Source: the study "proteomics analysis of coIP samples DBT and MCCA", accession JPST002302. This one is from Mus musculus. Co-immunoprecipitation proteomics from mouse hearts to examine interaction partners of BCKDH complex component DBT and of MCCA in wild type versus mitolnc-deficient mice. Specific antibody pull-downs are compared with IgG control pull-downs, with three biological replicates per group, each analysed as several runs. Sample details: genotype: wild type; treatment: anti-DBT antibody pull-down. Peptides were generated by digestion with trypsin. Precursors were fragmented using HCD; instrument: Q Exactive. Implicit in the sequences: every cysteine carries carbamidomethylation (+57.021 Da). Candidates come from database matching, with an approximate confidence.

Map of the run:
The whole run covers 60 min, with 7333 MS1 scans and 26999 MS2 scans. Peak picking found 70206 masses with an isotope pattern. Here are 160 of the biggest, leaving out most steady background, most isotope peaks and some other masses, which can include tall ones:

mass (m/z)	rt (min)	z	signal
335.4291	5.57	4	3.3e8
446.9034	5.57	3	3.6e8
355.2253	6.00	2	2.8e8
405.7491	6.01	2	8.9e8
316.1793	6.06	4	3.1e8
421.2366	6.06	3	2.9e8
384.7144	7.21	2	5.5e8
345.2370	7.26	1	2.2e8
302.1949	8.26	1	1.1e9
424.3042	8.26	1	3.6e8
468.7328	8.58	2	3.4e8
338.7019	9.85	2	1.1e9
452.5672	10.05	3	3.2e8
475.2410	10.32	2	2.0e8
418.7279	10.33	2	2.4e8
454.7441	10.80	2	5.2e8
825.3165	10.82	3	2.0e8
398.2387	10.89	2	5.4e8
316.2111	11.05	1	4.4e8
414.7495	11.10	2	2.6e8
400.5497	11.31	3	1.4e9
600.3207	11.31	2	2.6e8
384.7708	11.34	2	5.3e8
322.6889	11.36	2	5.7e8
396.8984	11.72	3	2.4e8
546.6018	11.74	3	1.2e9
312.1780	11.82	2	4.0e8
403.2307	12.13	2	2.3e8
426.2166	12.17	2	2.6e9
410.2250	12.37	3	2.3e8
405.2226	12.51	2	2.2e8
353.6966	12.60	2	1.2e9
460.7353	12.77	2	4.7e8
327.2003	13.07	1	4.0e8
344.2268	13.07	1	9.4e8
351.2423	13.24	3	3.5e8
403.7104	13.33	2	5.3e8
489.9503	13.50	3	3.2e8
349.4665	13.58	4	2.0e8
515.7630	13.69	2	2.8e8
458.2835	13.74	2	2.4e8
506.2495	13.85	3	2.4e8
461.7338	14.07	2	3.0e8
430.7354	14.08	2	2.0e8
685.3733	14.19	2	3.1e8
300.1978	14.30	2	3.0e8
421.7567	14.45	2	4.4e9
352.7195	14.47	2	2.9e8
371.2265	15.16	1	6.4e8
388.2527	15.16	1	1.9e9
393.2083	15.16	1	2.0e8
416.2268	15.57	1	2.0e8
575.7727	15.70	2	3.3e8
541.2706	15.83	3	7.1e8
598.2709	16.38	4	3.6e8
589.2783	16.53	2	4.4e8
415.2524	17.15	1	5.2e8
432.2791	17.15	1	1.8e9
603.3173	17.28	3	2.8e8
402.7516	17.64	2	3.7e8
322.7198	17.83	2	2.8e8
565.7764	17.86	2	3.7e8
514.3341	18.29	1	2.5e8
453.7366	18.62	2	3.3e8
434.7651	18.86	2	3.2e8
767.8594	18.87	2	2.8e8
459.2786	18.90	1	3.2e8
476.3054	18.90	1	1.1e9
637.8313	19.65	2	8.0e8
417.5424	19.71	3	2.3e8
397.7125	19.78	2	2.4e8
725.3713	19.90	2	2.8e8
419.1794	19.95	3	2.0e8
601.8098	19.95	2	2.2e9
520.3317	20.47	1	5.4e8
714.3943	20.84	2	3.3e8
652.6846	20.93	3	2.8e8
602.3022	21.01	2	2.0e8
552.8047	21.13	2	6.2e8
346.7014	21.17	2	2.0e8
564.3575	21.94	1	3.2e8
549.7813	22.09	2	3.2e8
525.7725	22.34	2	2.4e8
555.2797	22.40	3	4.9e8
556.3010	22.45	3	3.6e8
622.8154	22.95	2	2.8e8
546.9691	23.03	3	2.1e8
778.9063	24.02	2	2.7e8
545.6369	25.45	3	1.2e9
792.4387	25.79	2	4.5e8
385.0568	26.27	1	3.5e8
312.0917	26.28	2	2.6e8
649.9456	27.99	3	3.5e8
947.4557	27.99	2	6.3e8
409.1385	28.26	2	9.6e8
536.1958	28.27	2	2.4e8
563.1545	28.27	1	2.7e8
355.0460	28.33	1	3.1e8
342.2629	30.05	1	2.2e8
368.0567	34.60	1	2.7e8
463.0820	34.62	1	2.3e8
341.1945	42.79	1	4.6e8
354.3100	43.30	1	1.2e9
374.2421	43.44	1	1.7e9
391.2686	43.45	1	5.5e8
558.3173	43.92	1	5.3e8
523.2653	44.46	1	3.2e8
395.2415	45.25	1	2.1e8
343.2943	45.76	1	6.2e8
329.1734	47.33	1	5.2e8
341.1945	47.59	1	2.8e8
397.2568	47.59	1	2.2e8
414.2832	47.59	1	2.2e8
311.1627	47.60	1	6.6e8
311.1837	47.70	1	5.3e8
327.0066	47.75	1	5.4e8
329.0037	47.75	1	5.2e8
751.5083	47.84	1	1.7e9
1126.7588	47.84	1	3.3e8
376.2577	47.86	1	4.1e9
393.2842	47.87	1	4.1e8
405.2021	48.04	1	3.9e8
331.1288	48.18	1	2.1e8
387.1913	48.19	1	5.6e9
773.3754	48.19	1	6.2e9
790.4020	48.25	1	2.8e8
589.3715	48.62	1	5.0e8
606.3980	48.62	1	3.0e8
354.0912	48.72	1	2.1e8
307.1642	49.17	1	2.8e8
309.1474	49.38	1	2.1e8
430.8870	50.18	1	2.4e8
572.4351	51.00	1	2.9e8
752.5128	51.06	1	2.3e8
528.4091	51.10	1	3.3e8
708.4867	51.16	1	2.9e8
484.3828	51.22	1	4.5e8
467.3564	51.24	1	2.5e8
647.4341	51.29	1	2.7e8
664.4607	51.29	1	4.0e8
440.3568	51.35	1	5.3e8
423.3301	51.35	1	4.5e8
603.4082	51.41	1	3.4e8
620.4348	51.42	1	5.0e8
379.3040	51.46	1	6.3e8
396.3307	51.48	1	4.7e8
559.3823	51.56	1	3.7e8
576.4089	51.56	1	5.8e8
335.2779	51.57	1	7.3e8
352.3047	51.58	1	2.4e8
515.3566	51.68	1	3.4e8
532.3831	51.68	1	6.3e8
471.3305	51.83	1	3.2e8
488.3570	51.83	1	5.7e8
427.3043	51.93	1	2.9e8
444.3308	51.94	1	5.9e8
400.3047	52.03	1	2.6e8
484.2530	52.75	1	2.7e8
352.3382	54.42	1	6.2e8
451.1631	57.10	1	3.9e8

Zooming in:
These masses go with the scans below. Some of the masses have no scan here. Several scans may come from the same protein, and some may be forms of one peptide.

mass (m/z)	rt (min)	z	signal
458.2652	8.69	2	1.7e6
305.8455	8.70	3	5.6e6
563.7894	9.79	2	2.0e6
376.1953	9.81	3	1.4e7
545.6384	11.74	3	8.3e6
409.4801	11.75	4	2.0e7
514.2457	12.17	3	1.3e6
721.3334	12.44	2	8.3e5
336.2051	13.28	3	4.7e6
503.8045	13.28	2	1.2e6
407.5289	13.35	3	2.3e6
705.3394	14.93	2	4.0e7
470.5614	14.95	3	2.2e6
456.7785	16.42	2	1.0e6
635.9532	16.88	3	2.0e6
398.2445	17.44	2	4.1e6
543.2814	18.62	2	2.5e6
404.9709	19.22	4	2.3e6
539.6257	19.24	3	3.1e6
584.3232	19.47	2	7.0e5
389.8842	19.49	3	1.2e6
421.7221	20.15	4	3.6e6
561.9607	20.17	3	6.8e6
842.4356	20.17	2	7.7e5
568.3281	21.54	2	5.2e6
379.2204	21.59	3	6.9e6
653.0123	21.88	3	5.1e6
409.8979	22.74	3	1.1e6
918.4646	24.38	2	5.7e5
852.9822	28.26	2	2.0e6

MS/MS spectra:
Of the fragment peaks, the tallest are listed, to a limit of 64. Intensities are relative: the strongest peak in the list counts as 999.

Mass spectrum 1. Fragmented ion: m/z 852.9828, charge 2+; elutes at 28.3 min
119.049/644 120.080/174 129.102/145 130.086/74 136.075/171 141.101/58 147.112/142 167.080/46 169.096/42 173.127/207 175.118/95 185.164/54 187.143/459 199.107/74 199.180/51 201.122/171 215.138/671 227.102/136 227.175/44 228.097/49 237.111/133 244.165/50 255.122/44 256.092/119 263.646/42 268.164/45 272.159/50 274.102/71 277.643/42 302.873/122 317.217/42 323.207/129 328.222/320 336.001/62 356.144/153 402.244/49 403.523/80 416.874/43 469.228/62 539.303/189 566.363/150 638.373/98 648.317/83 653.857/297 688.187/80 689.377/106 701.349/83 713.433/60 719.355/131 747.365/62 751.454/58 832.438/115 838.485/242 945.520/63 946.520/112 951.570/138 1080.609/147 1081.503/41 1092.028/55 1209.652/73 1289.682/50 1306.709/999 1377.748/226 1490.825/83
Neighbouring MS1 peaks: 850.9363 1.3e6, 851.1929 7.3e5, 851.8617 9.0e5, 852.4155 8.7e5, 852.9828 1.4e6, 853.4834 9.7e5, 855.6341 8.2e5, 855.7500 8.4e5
Candidate peptides:
1) TLIAPEELSLVHNLR (99%)
From: Small ribosomal subunit protein mS29 (Dap3, Q9ER88)
Annotation: y11 = 1306.709, b2 = 215.138, a2 = 187.143, b3 = 328.222, y11(2+) = 653.857, y7 = 838.485, y12 = 1377.748, internal LS-28 = 173.127, y4 = 539.303, internal LS = 201.122, internal PEE = 356.144, y9 = 1080.609, y8 = 951.570, internal PE = 227.102, y12(2+) = 689.377, y5 = 638.373, y1 = 175.118, y13 = 1490.825, internal PE-28 = 199.107, y10 = 1209.652, internal PEEL = 469.228, y6 = 751.454, internal AP-28 = 141.101, internal LI-28 = 199.180, y11-17 = 1289.682, y3 = 402.244, internal LI = 227.175, internal AP = 169.096

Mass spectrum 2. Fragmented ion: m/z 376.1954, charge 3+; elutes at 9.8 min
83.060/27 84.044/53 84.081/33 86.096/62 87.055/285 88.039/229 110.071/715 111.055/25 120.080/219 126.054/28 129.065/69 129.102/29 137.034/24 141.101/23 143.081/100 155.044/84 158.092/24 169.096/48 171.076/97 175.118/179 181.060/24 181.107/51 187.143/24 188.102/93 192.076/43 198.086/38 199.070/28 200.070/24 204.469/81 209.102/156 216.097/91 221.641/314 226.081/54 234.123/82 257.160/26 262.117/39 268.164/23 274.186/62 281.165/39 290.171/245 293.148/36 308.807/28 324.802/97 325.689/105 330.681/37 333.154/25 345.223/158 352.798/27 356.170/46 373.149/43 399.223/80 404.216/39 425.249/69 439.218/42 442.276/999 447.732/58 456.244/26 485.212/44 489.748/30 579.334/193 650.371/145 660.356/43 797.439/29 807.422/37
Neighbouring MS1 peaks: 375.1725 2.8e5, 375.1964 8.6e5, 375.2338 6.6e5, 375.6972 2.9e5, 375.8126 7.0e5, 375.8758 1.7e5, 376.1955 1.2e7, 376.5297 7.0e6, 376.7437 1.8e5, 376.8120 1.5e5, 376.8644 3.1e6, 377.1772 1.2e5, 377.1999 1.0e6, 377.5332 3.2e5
Candidate peptides:
1) NTNFAHPAVR (99%)
From: Small ribosomal subunit protein mS29 (Dap3, Q9ER88)
Annotation: y4 = 442.276, Imm-H = 110.071, y4(2+) = 221.641, a1 = 87.055, y5(2+) = 290.171, Imm-F = 120.080, y5 = 579.334, y1 = 175.118, y3 = 345.223, internal AH = 209.102, y6 = 650.371, y6(2+) = 325.689, a2 = 188.102, b2 = 216.097, internal NF-28 = 234.123, y7(2+) = 399.223, y4-17 = 425.249, y2 = 274.186, y8-17(2+) = 447.732, internal AH-28 = 181.107, internal PA = 169.096, internal FAH = 356.170, internal NF = 262.117, b2-18 = 198.086, y7 = 797.439, b2-17 = 199.070, y8(2+) = 456.244, y2-17 = 257.160, internal NFA = 333.154, y1-17 = 158.092, internal PAV = 268.164, internal PA-28 = 141.101

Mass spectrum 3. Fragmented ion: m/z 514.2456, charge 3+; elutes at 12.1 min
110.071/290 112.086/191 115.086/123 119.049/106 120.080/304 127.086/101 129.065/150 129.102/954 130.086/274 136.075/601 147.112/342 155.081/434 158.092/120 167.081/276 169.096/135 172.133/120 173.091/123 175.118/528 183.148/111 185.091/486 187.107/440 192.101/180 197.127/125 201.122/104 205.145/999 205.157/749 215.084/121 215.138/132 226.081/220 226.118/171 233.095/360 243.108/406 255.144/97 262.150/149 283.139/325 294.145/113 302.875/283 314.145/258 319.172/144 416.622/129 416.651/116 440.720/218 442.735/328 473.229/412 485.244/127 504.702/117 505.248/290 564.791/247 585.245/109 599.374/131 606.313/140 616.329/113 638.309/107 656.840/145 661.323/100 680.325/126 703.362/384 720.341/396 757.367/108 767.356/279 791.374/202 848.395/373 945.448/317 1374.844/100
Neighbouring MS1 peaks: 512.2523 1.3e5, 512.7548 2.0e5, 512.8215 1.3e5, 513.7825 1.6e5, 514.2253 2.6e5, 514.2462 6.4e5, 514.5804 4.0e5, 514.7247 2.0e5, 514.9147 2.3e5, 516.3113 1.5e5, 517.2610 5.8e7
Candidate peptides:
1) NQAPGQPGASQWGSR (99%)
From: DAZ-associated protein 1 (Dazap1, Q9JII5)
Annotation: y1 = 175.118, y9(2+) = 473.229, b2 = 243.108, y6 = 720.341, y8 = 848.395, internal PGQ = 283.139, y9 = 945.448, y4 = 505.248, b3 = 314.145, b2-17 = 226.081, y7 = 791.374, Imm-R-17 = 112.086, internal APG = 226.118, y2 = 262.150, y3 = 319.172, y1-17 = 158.092

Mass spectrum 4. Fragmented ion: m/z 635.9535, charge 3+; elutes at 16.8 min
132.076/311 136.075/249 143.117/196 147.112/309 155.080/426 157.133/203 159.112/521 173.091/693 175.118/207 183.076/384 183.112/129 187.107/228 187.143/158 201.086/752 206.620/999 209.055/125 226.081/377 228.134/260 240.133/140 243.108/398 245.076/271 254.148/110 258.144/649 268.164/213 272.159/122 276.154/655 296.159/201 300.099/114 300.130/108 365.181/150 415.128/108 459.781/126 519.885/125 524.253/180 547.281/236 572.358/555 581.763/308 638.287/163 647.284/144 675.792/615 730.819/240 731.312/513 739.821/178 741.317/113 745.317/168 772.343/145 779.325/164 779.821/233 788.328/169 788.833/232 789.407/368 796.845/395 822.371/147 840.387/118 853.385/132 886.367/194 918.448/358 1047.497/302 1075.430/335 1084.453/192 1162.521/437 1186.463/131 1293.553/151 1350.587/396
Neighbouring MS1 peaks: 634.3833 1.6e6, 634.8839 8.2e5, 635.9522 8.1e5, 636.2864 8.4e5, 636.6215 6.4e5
Candidate peptides:
1) EAINQGMDEELERDEK (99%)
From: Pyruvate dehydrogenase E1 component subunit beta, mitochondrial (Pdhb, Q9D051)
Annotation: b2 = 201.086, a2 = 173.091, y2 = 276.154, y2-18 = 258.144, y11(2+) = 675.792, y12-17(2+) = 731.312, y9 = 1162.521, internal NQ = 243.108, y11 = 1350.587, y13(2+) = 796.845, b2-18 = 183.076, y6 = 789.407, y7 = 918.448, y1 = 147.112, y9(2+) = 581.763, y8 = 1047.497, internal DE = 245.076, internal IN = 228.134, y12-18(2+) = 730.819, y4 = 547.281, y13-17(2+) isotope = 788.833, b3-18 = 296.159, y8(2+) = 524.253, y12(2+) = 739.821, y13-17(2+) = 788.328, y10 = 1293.553, y10(2+) = 647.284, y14(2+) = 853.385, internal NQG = 300.130

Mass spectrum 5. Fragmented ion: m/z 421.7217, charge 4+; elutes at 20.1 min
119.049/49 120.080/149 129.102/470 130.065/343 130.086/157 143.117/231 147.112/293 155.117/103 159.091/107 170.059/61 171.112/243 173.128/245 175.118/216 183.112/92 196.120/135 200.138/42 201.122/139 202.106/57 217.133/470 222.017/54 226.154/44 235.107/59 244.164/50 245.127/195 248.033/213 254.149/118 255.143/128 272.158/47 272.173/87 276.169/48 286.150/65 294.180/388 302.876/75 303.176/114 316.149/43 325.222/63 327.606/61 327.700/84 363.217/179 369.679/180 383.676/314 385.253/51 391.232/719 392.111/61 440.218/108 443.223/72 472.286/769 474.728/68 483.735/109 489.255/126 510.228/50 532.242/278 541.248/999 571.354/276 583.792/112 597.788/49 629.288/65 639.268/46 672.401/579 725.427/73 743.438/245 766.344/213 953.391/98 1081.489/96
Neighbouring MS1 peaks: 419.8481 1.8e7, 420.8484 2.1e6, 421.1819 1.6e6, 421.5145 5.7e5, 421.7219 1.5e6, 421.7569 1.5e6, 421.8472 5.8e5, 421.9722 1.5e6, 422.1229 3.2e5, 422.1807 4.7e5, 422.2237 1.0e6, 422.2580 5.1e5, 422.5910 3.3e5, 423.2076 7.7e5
Candidate peptides:
1) KAQDEGHLSDIVPFK (99%)
From: Trifunctional enzyme subunit beta, mitochondrial (Hadhb, Q99JY0)
Annotation: b10(2+) = 541.248, y3 = 391.232, y1-18 = 129.102, y2 = 294.180, b7(2+) = 383.676, y1 = 147.112, b10-18(2+) = 532.242, b7 = 766.344, y1-17 = 130.086, Imm-F = 120.080, y3(2+) = 196.120, b9(2+) = 483.735, b8(2+) = 440.218, b10 = 1081.489, b2-17 = 183.112, b4 = 443.223, b9-18(2+) = 474.728, b6 = 629.288, b11(2+) = 597.788, y2-18 = 276.169, internal LSD = 316.149, b2 = 200.138
Looks chimeric with: VATVSLPR (2+), giving b2 = 171.112, y1 = 175.118, b3 = 272.158, y2 = 272.173, y3 = 385.253, y4 = 472.286, y5 = 571.354, y6 = 672.401, y7 = 743.438

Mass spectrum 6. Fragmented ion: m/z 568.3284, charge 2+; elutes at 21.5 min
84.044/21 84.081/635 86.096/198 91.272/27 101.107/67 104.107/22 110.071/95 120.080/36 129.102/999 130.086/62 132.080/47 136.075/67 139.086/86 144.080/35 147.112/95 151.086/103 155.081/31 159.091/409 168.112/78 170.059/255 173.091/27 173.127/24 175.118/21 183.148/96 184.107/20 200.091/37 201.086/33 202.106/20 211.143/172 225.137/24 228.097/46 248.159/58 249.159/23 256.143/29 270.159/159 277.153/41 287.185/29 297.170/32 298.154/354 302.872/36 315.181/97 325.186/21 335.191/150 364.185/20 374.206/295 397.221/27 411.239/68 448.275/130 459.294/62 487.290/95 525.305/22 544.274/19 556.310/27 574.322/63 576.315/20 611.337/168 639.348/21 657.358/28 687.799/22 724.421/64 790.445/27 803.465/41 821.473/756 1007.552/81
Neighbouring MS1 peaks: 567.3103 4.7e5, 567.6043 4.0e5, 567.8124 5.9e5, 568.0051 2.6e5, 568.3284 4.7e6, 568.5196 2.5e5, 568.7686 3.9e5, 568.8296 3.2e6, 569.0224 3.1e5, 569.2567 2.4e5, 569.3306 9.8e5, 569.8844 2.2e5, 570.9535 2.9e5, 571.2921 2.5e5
Candidate peptides:
1) KWPLYLSTK (99%)
From: Isocitrate dehydrogenase [NADP], mitochondrial (Idh2, P54071)
Annotation: y1-18 = 129.102, y7 = 821.473, Imm-K-17 = 84.081, Imm-W = 159.091, b2-17 = 298.154, internal PLY = 374.206, Imm-L/I = 86.096, internal PL = 211.143, y5 = 611.337, y3 = 335.191, y4 = 448.275, b2 = 315.181, internal PL-28 = 183.148, y1 = 147.112, internal PLYL = 487.290, y8 = 1007.552, y7(2+) = 411.239, Imm-Y = 136.075, a1 = 101.107, y6 = 724.421, internal PLYLS = 574.322, y1-17 = 130.086, y2 = 248.159, y7-18 = 803.465, internal LY = 277.153, b2-18 = 297.170, a2 = 287.185, internal WPL = 397.221, internal LY-28 = 249.159, internal YLS = 364.185

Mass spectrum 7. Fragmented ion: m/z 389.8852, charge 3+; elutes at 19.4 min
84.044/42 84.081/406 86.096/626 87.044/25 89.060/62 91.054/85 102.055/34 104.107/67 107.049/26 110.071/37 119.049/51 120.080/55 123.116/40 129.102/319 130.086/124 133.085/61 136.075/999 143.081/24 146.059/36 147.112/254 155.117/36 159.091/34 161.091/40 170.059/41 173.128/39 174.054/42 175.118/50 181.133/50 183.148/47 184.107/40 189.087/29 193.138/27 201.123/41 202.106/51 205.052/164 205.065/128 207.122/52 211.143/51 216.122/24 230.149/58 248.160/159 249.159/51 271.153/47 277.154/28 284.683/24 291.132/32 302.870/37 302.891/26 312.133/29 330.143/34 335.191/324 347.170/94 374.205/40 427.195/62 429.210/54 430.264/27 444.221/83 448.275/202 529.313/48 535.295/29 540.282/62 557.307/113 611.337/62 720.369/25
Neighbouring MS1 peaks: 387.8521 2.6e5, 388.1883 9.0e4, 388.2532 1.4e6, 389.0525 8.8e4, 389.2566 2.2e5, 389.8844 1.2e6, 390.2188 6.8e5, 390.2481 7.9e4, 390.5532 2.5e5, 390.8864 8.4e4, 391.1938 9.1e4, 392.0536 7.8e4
Compared with scan 6, the neutral mass is about 31.99 Da heavier. The peaks in common include that scan's y1, y2, y3, y4 and y5. Moved by the same mass: scan 6's b2 to 347.170.
Candidate peptides:
1) KW[+31.9898]PLYLSTK (85%)
From: Isocitrate dehydrogenase [NADP], mitochondrial (Idh2, P54071)
Annotation: Imm-Y = 136.075, Imm-L/I = 86.096, Imm-K-17 = 84.081, y3 = 335.191, y1-18 = 129.102, y1 = 147.112, y4 = 448.275, y2 = 248.160, y1-17 = 130.086, b4 = 557.307, b2 = 347.170, b3 = 444.221, y5 = 611.337, b4-17 = 540.282, b3-17 = 427.195, y2-18 = 230.149, internal W[+31.9898]PL = 429.210, internal PL = 211.143, internal LY-28 = 249.159, a4 = 529.313, internal PL-28 = 183.148, internal LS = 201.123, internal ST-28 = 161.091, internal PLY = 374.205, internal LS-28 = 173.128, Imm-W = 159.091, b2-17 = 330.143, internal ST = 189.087, internal LY = 277.154, y4-18 = 430.264, b5 = 720.369

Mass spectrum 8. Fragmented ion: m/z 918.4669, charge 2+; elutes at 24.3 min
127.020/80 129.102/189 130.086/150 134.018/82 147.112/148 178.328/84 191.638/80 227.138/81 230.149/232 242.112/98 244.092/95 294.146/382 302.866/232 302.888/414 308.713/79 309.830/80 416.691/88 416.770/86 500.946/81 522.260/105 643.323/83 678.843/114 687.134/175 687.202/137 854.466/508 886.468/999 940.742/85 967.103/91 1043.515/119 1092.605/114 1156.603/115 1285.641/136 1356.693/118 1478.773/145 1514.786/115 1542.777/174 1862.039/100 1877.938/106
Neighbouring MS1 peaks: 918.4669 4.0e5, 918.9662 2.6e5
Candidate peptides:
1) TIRPM[+15.9949]DIEAIEASVM[+15.9949]K (35%)
From: Pyruvate dehydrogenase E1 component subunit beta, mitochondrial (Pdhb, Q9D051), if the peptide is right
Annotation: precursor-64(2+) = 886.468, y2 = 294.146, y2-64 = 230.149, y1-18 = 129.102, b14 = 1542.777, y1-17 = 130.086, y1 = 147.112, b14-64 = 1478.773, b11 = 1285.641, b9 = 1043.515, b10 = 1156.603, a14 = 1514.786, b10-64 = 1092.605, b12(2+) = 678.843, b9(2+) = 522.260, b11(2+) = 643.323

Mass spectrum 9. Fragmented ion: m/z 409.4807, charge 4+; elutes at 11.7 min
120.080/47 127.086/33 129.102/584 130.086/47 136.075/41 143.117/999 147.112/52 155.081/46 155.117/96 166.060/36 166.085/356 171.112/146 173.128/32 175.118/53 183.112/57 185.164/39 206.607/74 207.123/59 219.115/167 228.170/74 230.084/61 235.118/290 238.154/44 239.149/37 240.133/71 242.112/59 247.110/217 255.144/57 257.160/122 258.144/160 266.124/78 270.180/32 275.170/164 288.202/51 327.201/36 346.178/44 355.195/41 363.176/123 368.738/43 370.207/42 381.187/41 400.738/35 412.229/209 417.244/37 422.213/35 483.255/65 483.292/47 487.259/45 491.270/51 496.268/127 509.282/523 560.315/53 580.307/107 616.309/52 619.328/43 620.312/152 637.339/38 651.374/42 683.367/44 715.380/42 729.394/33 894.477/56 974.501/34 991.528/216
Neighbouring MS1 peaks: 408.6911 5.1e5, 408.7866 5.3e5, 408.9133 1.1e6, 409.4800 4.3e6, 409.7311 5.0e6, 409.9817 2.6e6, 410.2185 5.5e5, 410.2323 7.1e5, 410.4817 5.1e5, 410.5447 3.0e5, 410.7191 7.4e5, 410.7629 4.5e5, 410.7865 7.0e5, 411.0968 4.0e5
Candidate peptides:
1) GLVM[+15.9949]VKPGSIQPHQK (99%)
From: Elongation factor Tu, mitochondrial (Tufm, Q8BFR5)
Annotation: a2 = 143.117, y1-18 = 129.102, y4 = 509.282, internal PH = 235.118, internal VM[+15.9949] = 247.110, y9 = 991.528, y3 = 412.229, internal VM[+15.9949]-28 = 219.115, y2 = 275.170, y2-17 = 258.144, y5-17 = 620.312, b2 = 171.112, y9(2+) = 496.268, internal QPH = 363.176, y2-18 = 257.160, internal PGSIQP = 580.307, internal HQ = 266.124, internal VK = 228.170, internal PGSIQ = 483.255, internal PH-28 = 207.123, internal PGS = 242.112, y4(2+) = 255.144, y8 = 894.477, y10(2+) = 560.315, y1 = 147.112, b10-17(2+) = 491.270, y1-17 = 130.086, internal PG = 155.081, y9-18(2+) = 487.259, internal VM[+15.9949]V = 346.178, y12(2+) = 683.367, internal KPGS = 370.207, internal PGSI = 355.195, y5 = 637.339, y9-17 = 974.501, internal PG-28 = 127.086, b3 = 270.180

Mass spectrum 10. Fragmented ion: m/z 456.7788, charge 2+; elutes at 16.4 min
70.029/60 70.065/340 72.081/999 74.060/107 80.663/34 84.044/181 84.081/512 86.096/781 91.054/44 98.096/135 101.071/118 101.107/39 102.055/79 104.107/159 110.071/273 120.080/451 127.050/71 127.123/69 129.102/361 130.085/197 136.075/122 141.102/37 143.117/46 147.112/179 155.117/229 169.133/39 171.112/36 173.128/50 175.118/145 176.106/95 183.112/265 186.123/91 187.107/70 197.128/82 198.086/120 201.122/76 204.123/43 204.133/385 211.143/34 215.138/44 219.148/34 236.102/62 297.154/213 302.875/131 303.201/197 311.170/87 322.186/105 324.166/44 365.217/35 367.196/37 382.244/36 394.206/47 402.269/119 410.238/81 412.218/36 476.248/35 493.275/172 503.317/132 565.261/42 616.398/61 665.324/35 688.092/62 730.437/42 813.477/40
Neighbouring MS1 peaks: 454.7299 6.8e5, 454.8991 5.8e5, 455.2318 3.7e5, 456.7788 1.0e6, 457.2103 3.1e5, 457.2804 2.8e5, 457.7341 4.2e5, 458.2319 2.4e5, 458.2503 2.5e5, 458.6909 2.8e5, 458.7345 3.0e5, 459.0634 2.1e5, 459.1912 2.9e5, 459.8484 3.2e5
Candidate peptides:
1) [+26.0157]-VGNLTVVGK (85%)
From: Aspartate aminotransferase, cytoplasmic (Got1, P05201)
Annotation: Imm-V = 72.081, Imm-L/I = 86.096, Imm-K-17 = 84.081, y2 = 204.133, y1-18 = 129.102, b2 = 183.112, a2 = 155.117, b3 = 297.154, y1-17 = 130.085, y3 = 303.201, y1 = 147.112, b5-18 = 493.275, a1 = 98.096, y5 = 503.317, y4 = 402.269, Imm-T = 74.060, y2-18 = 186.123, internal LT-18 = 197.128, b4 = 410.238, internal TV = 201.122, y2-17 = 187.107, y6 = 616.398, internal TV-28 = 173.128, internal LT = 215.138, y7 = 730.437, Imm-K = 101.107, a4 = 382.244

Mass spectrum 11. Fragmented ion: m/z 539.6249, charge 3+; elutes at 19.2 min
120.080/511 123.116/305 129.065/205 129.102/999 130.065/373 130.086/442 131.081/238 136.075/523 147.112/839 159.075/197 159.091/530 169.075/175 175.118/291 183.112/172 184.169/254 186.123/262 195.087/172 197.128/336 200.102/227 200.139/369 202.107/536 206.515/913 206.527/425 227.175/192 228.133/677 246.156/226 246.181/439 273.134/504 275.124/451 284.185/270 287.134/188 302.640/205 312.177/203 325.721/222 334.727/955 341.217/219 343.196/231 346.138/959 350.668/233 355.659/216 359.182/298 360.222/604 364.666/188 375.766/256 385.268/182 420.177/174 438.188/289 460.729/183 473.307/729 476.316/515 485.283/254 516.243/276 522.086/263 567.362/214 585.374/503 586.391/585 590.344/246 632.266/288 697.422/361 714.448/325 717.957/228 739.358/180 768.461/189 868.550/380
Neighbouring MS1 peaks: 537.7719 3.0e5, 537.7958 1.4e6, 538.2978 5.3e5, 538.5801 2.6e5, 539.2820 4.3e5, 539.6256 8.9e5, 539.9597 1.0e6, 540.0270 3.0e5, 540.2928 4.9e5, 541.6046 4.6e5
Candidate peptides:
1) NWHHGLSAQILNVK (99%)
From: Isoform 5 of LIM domain-binding protein 3 (Ldb3, Q9JKS4-5)
Annotation: y1-18 = 129.102, y1 = 147.112, y4 = 473.307, y3 = 360.222, y5 = 586.391, Imm-W = 159.091, a2 = 273.134, y1-17 = 130.086, y2 = 246.181, y6-17 = 697.422, y6 = 714.448, b3 = 438.188, b5 = 632.266, b9(2+) = 516.243, y11(2+) = 590.344, y3-17 = 343.196, internal ILN = 341.217, y7-17 = 768.461, b6-17(2+) = 364.666, internal SAQ = 287.134, b3-18 = 420.177

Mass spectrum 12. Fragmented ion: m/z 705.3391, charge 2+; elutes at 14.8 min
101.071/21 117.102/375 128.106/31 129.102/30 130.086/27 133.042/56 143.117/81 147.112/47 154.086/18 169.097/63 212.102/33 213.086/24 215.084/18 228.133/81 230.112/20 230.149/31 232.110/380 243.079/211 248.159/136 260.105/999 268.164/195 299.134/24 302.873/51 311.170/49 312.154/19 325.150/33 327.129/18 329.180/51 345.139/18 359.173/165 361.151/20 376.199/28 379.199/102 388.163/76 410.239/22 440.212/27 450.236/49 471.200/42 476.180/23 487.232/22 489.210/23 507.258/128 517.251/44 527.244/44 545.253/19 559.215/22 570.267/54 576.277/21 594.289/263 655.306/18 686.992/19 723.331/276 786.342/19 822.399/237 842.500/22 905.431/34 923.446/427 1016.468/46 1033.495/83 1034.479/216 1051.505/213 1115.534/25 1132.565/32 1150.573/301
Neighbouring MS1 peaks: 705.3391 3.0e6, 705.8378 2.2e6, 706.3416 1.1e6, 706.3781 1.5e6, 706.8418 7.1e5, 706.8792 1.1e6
Candidate peptides:
1) VCVQTVESGAMTK (99%)
From: Isocitrate dehydrogenase [NADP], mitochondrial (Idh2, P54071)
Annotation: b2 = 260.105, y9 = 923.446, a2 = 232.110, y11 = 1150.573, y7 = 723.331, y6 = 594.289, y8 = 822.399, y10-17 = 1034.479, y10 = 1051.505, b3 = 359.173, y2 = 248.159, y5 = 507.258, y3 = 379.199, y10-18 = 1033.495, internal VQ = 228.133, internal CVQ = 388.163, Imm-C(cam) = 133.042, b5-18 = 570.267, internal VQT = 329.180, y4 = 450.236, internal VQT-18 = 311.170, y1 = 147.112, y10-18(2+) = 517.251, y9-18 = 905.431, internal QT-18 = 212.102, y11-18 = 1132.565, y2-18 = 230.149, y1-18 = 129.102, y1-17 = 130.086, internal CVQT = 489.210, b4 = 487.232, y6-18 = 576.277, Imm-Q = 101.071, internal QT = 230.112, internal GAMT = 361.151, internal ESGA = 345.139

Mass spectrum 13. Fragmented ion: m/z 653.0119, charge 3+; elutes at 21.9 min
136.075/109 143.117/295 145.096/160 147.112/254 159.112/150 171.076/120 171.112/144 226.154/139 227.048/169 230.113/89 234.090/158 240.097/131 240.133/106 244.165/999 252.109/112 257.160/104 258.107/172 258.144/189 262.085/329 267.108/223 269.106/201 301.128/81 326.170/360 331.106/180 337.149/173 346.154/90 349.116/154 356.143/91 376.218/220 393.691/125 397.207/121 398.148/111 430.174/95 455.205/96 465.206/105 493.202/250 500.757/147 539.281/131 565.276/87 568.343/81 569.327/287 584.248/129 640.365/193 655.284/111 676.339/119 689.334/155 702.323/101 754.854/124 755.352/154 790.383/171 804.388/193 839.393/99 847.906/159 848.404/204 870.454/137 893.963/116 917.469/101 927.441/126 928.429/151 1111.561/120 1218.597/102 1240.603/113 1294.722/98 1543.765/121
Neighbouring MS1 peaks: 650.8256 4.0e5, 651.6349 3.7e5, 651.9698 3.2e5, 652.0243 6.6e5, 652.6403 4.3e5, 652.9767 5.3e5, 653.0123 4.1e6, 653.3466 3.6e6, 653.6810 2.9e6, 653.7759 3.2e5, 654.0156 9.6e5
Candidate peptides:
1) VAPEEHPTLLTEAPLN[+0.9840]PK (85%)
From: Actin, aortic smooth muscle (Acta2, P62737) (or a close relative)
Annotation: y2 = 244.165, internal PLN[+0.9840] = 326.170, a2 = 143.117, y5 = 569.327, y1 = 147.112, internal PEEH = 493.202, y6 = 640.365, b2 = 171.112, y2-18 = 226.154, y8 = 870.454, b4 = 397.207, y16(2+) = 893.963, internal EHPT = 465.206, y12 = 1294.722, internal PEE = 356.143

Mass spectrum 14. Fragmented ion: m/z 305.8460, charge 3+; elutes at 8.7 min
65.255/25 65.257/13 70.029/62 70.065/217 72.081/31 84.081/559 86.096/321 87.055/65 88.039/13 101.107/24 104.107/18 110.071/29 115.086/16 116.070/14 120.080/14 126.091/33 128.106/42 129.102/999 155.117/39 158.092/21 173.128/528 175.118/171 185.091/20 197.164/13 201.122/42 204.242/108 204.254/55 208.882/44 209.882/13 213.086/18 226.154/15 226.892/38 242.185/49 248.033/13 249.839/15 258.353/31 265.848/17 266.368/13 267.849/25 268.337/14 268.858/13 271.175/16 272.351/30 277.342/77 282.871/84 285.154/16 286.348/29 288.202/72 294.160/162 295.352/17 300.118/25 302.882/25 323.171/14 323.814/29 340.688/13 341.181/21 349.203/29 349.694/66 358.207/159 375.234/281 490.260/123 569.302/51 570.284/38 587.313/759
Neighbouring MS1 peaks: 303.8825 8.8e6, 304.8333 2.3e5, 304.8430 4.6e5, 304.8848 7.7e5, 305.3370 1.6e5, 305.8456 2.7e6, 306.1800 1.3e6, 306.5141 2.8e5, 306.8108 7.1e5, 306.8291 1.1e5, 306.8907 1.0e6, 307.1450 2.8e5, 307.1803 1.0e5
Candidate peptides:
1) SLKPDSIR (99%)
From: Aflatoxin B1 aldehyde reductase member 2 (Akr7a2, Q8CG76)
Annotation: y5 = 587.313, Imm-K-17 = 84.081, a2 = 173.128, Imm-L/I = 86.096, y3 = 375.234, Imm-P = 70.065, y1 = 175.118, y5(2+) = 294.160, y6(2+) = 358.207, y4 = 490.260, y2 = 288.202, y6-17(2+) = 349.694, y5-18 = 569.302, internal LK = 242.185, b2 = 201.122, y5-17 = 570.284, y6-18(2+) = 349.203, internal PDS = 300.118, Imm-K = 101.107, y1-17 = 158.092, internal KPD = 341.181, internal PD-28 = 185.091, internal PD = 213.086, y5-18(2+) = 285.154, y2-17 = 271.175, internal KP = 226.154, Imm-D = 88.039

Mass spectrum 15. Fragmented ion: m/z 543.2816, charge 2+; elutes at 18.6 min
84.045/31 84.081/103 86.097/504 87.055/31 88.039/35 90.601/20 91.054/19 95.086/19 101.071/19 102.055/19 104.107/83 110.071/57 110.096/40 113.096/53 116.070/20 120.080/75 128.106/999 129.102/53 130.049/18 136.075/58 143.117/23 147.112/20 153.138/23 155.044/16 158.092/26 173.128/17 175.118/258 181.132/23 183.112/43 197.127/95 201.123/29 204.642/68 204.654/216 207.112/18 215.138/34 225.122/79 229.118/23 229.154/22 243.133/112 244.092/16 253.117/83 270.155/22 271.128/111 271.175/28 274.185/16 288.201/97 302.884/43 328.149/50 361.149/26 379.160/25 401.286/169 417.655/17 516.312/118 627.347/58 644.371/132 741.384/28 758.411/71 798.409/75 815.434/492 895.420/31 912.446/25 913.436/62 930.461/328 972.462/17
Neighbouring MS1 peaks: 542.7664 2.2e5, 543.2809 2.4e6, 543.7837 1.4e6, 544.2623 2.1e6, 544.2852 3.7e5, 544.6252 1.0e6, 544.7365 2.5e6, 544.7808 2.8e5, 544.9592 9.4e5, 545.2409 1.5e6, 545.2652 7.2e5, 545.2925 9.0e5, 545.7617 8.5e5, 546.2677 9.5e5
Candidate peptides:
1) [+42.0106]-LDGNQDLIR (85%)
From: Isocitrate dehydrogenase [NADP], mitochondrial (Idh2, P54071)
Annotation: a1 = 128.106, Imm-L/I = 86.097, y7 = 815.434, y8 = 930.461, y1 = 175.118, y3 = 401.286, y5 = 644.371, y4 = 516.312, a2 = 243.133, b2 = 271.128, y2 = 288.201, b2-18 = 253.117, y7-17 = 798.409, y6 = 758.411, y8-17 = 913.436, y5-17 = 627.347, b3 = 328.149, Imm-D = 88.039, Imm-Q-17 = 84.045, Imm-N = 87.055, internal DL-28 = 201.123, y6-17 = 741.384, y2-17 = 271.175, y1-17 = 158.092, y8-18 = 912.446, internal DL = 229.118, Imm-Q = 101.071, internal QD = 244.092

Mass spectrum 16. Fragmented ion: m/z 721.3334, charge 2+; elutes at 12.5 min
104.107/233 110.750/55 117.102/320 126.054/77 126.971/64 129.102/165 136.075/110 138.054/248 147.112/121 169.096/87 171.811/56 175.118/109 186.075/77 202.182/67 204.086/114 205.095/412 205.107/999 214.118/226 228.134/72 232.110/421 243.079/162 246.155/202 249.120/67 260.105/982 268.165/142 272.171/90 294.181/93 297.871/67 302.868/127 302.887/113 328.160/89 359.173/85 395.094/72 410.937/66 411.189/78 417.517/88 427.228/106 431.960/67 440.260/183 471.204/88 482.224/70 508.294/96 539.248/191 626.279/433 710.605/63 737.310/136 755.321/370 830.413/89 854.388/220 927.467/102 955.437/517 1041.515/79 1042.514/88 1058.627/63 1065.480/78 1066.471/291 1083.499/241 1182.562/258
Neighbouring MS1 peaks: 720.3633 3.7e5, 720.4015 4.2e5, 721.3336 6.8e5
Against scan 12, this peptide measures about 31.99 Da heavier. The peaks in common include that scan's b2, b3 and y1. Shifted by that mass: scan 12's y3 to 411.189, y4 to 482.224, y5 to 539.248, y6 to 626.279, y7 to 755.321.
Candidate peptides:
1) VCVQTVESGAM[+31.9898]TK (90%)
From: Isocitrate dehydrogenase [NADP], mitochondrial (Idh2, P54071)
Annotation: b2 = 260.105, y9 = 955.437, y6 = 626.279, a2 = 232.110, y7 = 755.321, y10-17 = 1066.471, y11 = 1182.562, y10 = 1083.499, y8 = 854.388, y5 = 539.248, y1-18 = 129.102, y7-18 = 737.310, y1 = 147.112, b3 = 359.173, y10-18 = 1065.480, y3 = 411.189, internal VQ = 228.134, y4 = 482.224

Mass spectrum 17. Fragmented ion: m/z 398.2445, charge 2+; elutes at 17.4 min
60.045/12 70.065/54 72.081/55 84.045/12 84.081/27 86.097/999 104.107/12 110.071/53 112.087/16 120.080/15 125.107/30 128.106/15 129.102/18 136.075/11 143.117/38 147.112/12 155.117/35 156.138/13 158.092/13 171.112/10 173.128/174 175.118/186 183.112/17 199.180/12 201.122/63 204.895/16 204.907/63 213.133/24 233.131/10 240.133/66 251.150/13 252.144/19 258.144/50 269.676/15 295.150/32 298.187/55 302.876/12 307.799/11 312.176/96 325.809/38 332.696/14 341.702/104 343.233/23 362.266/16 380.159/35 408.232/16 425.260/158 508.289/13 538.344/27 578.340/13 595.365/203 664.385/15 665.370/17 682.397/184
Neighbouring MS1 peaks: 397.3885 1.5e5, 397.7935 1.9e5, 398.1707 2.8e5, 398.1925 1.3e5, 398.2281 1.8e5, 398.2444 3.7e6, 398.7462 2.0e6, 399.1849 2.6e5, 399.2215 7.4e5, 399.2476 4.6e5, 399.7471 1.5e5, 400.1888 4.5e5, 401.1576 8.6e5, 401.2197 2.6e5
Candidate peptides:
1) LSGLLHR (99%)
From: Trifunctional enzyme subunit beta, mitochondrial (Hadhb, Q99JY0)
Annotation: Imm-L/I = 86.097, y5 = 595.365, y1 = 175.118, y6 = 682.397, a2 = 173.128, y3 = 425.260, y6(2+) = 341.702, y2 = 312.176, b3-18 = 240.133, b2 = 201.122, y5(2+) = 298.187, Imm-H = 110.071, b3 = 258.144, internal GL-28 = 143.117, y2-17 = 295.150, y4 = 538.344, y6-17 = 665.370, b2-18 = 183.112, Imm-R-17 = 112.087, y3-17 = 408.232, y4(2+) = 269.676, y6-18 = 664.385, y6-18(2+) = 332.696, internal LH = 251.150, y1-17 = 158.092, y5-17 = 578.340, Imm-S = 60.045, internal GL = 171.112

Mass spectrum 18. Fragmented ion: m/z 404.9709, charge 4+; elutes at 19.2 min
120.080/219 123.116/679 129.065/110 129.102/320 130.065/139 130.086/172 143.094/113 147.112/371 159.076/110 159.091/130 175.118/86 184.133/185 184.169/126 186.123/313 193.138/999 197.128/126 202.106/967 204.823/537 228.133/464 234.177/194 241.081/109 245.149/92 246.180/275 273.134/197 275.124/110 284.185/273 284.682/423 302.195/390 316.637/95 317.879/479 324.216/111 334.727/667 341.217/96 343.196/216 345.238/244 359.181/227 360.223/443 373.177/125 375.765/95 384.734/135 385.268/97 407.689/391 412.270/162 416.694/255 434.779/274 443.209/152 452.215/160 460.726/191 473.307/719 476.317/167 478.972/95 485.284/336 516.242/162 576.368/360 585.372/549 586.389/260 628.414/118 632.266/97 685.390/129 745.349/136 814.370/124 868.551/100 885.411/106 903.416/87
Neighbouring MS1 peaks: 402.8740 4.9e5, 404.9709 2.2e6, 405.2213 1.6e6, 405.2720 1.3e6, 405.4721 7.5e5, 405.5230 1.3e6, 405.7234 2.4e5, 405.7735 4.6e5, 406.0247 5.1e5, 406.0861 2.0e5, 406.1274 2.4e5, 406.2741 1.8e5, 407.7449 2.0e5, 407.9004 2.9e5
The same neutral mass as scan 11, at another charge and at about the same time. The peaks in common include scan 11's b5, b9(2+), y1, y2, y3, y4 and y5.
Candidate peptides:
1) NWHHGLSAQILNVK (99%)
From: Isoform 5 of LIM domain-binding protein 3 (Ldb3, Q9JKS4-5)
Annotation: y4 = 473.307, y3 = 360.223, b7-18(2+) = 407.689, y1 = 147.112, y1-18 = 129.102, y2 = 246.180, y5 = 586.389, b7(2+) = 416.694, y3-17 = 343.196, a2 = 273.134, y1-17 = 130.086, b9(2+) = 516.242, b8(2+) = 452.215, b8-18(2+) = 443.209, b6 = 745.349, y7-17(2+) = 384.734, Imm-W = 159.091, b6(2+) = 373.177, b7-18 = 814.370, b8-18 = 885.411, b5 = 632.266, internal ILN = 341.217, b5(2+) = 316.637, b8 = 903.416

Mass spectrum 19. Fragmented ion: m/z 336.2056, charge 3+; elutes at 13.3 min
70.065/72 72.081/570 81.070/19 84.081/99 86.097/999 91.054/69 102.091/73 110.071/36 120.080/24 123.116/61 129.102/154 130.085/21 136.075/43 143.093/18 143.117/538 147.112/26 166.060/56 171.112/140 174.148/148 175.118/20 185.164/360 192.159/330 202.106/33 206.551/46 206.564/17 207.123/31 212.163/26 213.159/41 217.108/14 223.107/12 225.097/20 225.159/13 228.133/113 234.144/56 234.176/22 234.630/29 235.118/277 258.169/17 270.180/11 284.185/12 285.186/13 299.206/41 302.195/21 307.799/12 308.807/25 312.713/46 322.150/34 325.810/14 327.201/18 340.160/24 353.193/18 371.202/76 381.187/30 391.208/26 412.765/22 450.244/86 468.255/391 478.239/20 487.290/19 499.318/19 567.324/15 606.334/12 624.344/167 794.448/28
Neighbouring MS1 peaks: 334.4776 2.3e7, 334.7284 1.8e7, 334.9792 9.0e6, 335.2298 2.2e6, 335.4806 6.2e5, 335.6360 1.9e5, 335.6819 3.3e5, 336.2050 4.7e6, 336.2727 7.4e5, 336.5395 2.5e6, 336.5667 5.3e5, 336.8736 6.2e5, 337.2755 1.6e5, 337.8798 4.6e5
Candidate peptides:
1) VIGLGVPHSK (99%)
From: Mitochondrial outer membrane protein SLC25A46 (Slc25a46, Q9CQS4)
Annotation: Imm-L/I = 86.097, Imm-V = 72.081, internal IG-28 = 143.117, y4 = 468.255, a2 = 185.164, internal PH = 235.118, y6 = 624.344, y1-18 = 129.102, internal IG = 171.112, internal GLG = 228.133, Imm-K-17 = 84.081, y4-18 = 450.244, y3 = 371.202, Imm-P = 70.065, y2 = 234.144, b2 = 213.159, Imm-H = 110.071, internal PHS = 322.150, internal PH-28 = 207.123, y4(2+) = 234.630, y8 = 794.448, y1 = 147.112, internal GVPH = 391.208, y1-17 = 130.085, internal HS = 225.097, y3-18 = 353.193, internal GLGV = 327.201, y5 = 567.324, y6-18 = 606.334, b3 = 270.180

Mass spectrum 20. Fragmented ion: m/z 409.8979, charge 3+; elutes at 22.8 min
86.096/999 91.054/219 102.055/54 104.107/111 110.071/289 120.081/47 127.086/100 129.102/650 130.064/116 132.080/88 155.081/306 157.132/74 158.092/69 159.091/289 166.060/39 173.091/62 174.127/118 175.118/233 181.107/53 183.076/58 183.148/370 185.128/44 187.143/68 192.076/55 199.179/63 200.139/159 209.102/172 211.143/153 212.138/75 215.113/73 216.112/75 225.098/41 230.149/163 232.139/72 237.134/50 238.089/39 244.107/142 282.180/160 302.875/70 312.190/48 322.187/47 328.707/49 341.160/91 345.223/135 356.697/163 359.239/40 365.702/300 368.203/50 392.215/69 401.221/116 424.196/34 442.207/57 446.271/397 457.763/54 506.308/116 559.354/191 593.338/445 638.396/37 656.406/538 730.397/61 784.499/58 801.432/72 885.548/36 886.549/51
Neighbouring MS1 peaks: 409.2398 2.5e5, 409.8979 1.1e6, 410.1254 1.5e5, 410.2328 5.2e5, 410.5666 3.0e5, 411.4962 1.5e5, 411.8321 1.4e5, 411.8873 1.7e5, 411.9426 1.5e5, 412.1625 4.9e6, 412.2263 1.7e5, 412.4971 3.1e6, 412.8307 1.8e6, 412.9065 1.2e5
Candidate peptides:
1) EALLAHSFLAR (99%)
From: Transmembrane protein 143 (Tmem143, Q8VD26)
Annotation: Imm-L/I = 86.096, y5 = 593.338, y6(2+) = 365.702, Imm-H = 110.071, y1 = 175.118, y6-18(2+) = 356.697, y7(2+) = 401.221, y4 = 506.308, y7 = 801.432, y1-17 = 158.092, y7-18(2+) = 392.215, a2 = 173.091, y6 = 730.397, b2-18 = 183.076, a1 = 102.055, y8(2+) = 457.763, internal LAH = 322.187, Imm-F = 120.081, y3 = 359.239

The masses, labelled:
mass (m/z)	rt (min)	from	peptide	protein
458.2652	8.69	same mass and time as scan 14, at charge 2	SLKPDSIR	Akr7a2
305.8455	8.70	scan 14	SLKPDSIR	Akr7a2
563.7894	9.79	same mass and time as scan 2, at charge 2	NTNFAHPAVR	Dap3
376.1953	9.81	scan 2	NTNFAHPAVR	Dap3
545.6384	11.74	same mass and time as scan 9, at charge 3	GLVM[+15.9949]VKPGSIQPHQK	Tufm
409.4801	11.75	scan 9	GLVM[+15.9949]VKPGSIQPHQK	Tufm
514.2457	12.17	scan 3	NQAPGQPGASQWGSR	Dazap1
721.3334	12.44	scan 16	VCVQTVESGAM[+31.9898]TK	Idh2
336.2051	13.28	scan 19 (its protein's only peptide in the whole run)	VIGLGVPHSK	Slc25a46 (rests on one peptide)
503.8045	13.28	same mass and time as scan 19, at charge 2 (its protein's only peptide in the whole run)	VIGLGVPHSK	Slc25a46 (rests on one peptide)
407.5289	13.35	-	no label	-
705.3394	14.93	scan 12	VCVQTVESGAMTK	Idh2
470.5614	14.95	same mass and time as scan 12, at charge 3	VCVQTVESGAMTK	Idh2
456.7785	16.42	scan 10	[+26.0157]-VGNLTVVGK	Got1
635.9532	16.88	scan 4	EAINQGMDEELERDEK	Pdhb
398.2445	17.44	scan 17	LSGLLHR	Hadhb
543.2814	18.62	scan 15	[+42.0106]-LDGNQDLIR	Idh2
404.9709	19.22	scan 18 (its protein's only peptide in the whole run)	NWHHGLSAQILNVK	Ldb3 (rests on one peptide)
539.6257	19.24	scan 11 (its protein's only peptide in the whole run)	NWHHGLSAQILNVK	Ldb3 (rests on one peptide)
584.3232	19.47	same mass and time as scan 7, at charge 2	KW[+31.9898]PLYLSTK	Idh2
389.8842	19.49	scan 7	KW[+31.9898]PLYLSTK	Idh2
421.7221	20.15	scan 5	KAQDEGHLSDIVPFK	Hadhb
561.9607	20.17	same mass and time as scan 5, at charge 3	KAQDEGHLSDIVPFK	Hadhb
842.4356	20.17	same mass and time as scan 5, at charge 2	KAQDEGHLSDIVPFK	Hadhb
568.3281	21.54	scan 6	KWPLYLSTK	Idh2
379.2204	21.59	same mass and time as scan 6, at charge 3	KWPLYLSTK	Idh2
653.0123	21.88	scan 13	VAPEEHPTLLTEAPLN[+0.9840]PK	Acta2 (or a close relative)
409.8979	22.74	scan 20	EALLAHSFLAR	Tmem143
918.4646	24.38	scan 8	TIRPM[+15.9949]DIEAIEASVM[+15.9949]K (only a guess)	Pdhb, if the peptide is right
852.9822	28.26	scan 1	TLIAPEELSLVHNLR	Dap3

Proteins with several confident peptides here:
- Scans 1 and 2: 2 peptides of Small ribosomal subunit protein mS29 (Dap3, Q9ER88). These scans cover residues 107-116 and 273-287 of its 391 residues.
- Scans 5 and 17: 2 peptides of Trifunctional enzyme subunit beta, mitochondrial (Hadhb, Q99JY0). These scans cover residues 85-91 and 255-269 of its 475 residues.
- Scans 6, 7, 12, 15 and 16: 3 peptides of Isocitrate dehydrogenase [NADP], mitochondrial (Idh2, P54071). These scans cover residues 243-251, 385-393 and 401-413 of its 452 residues.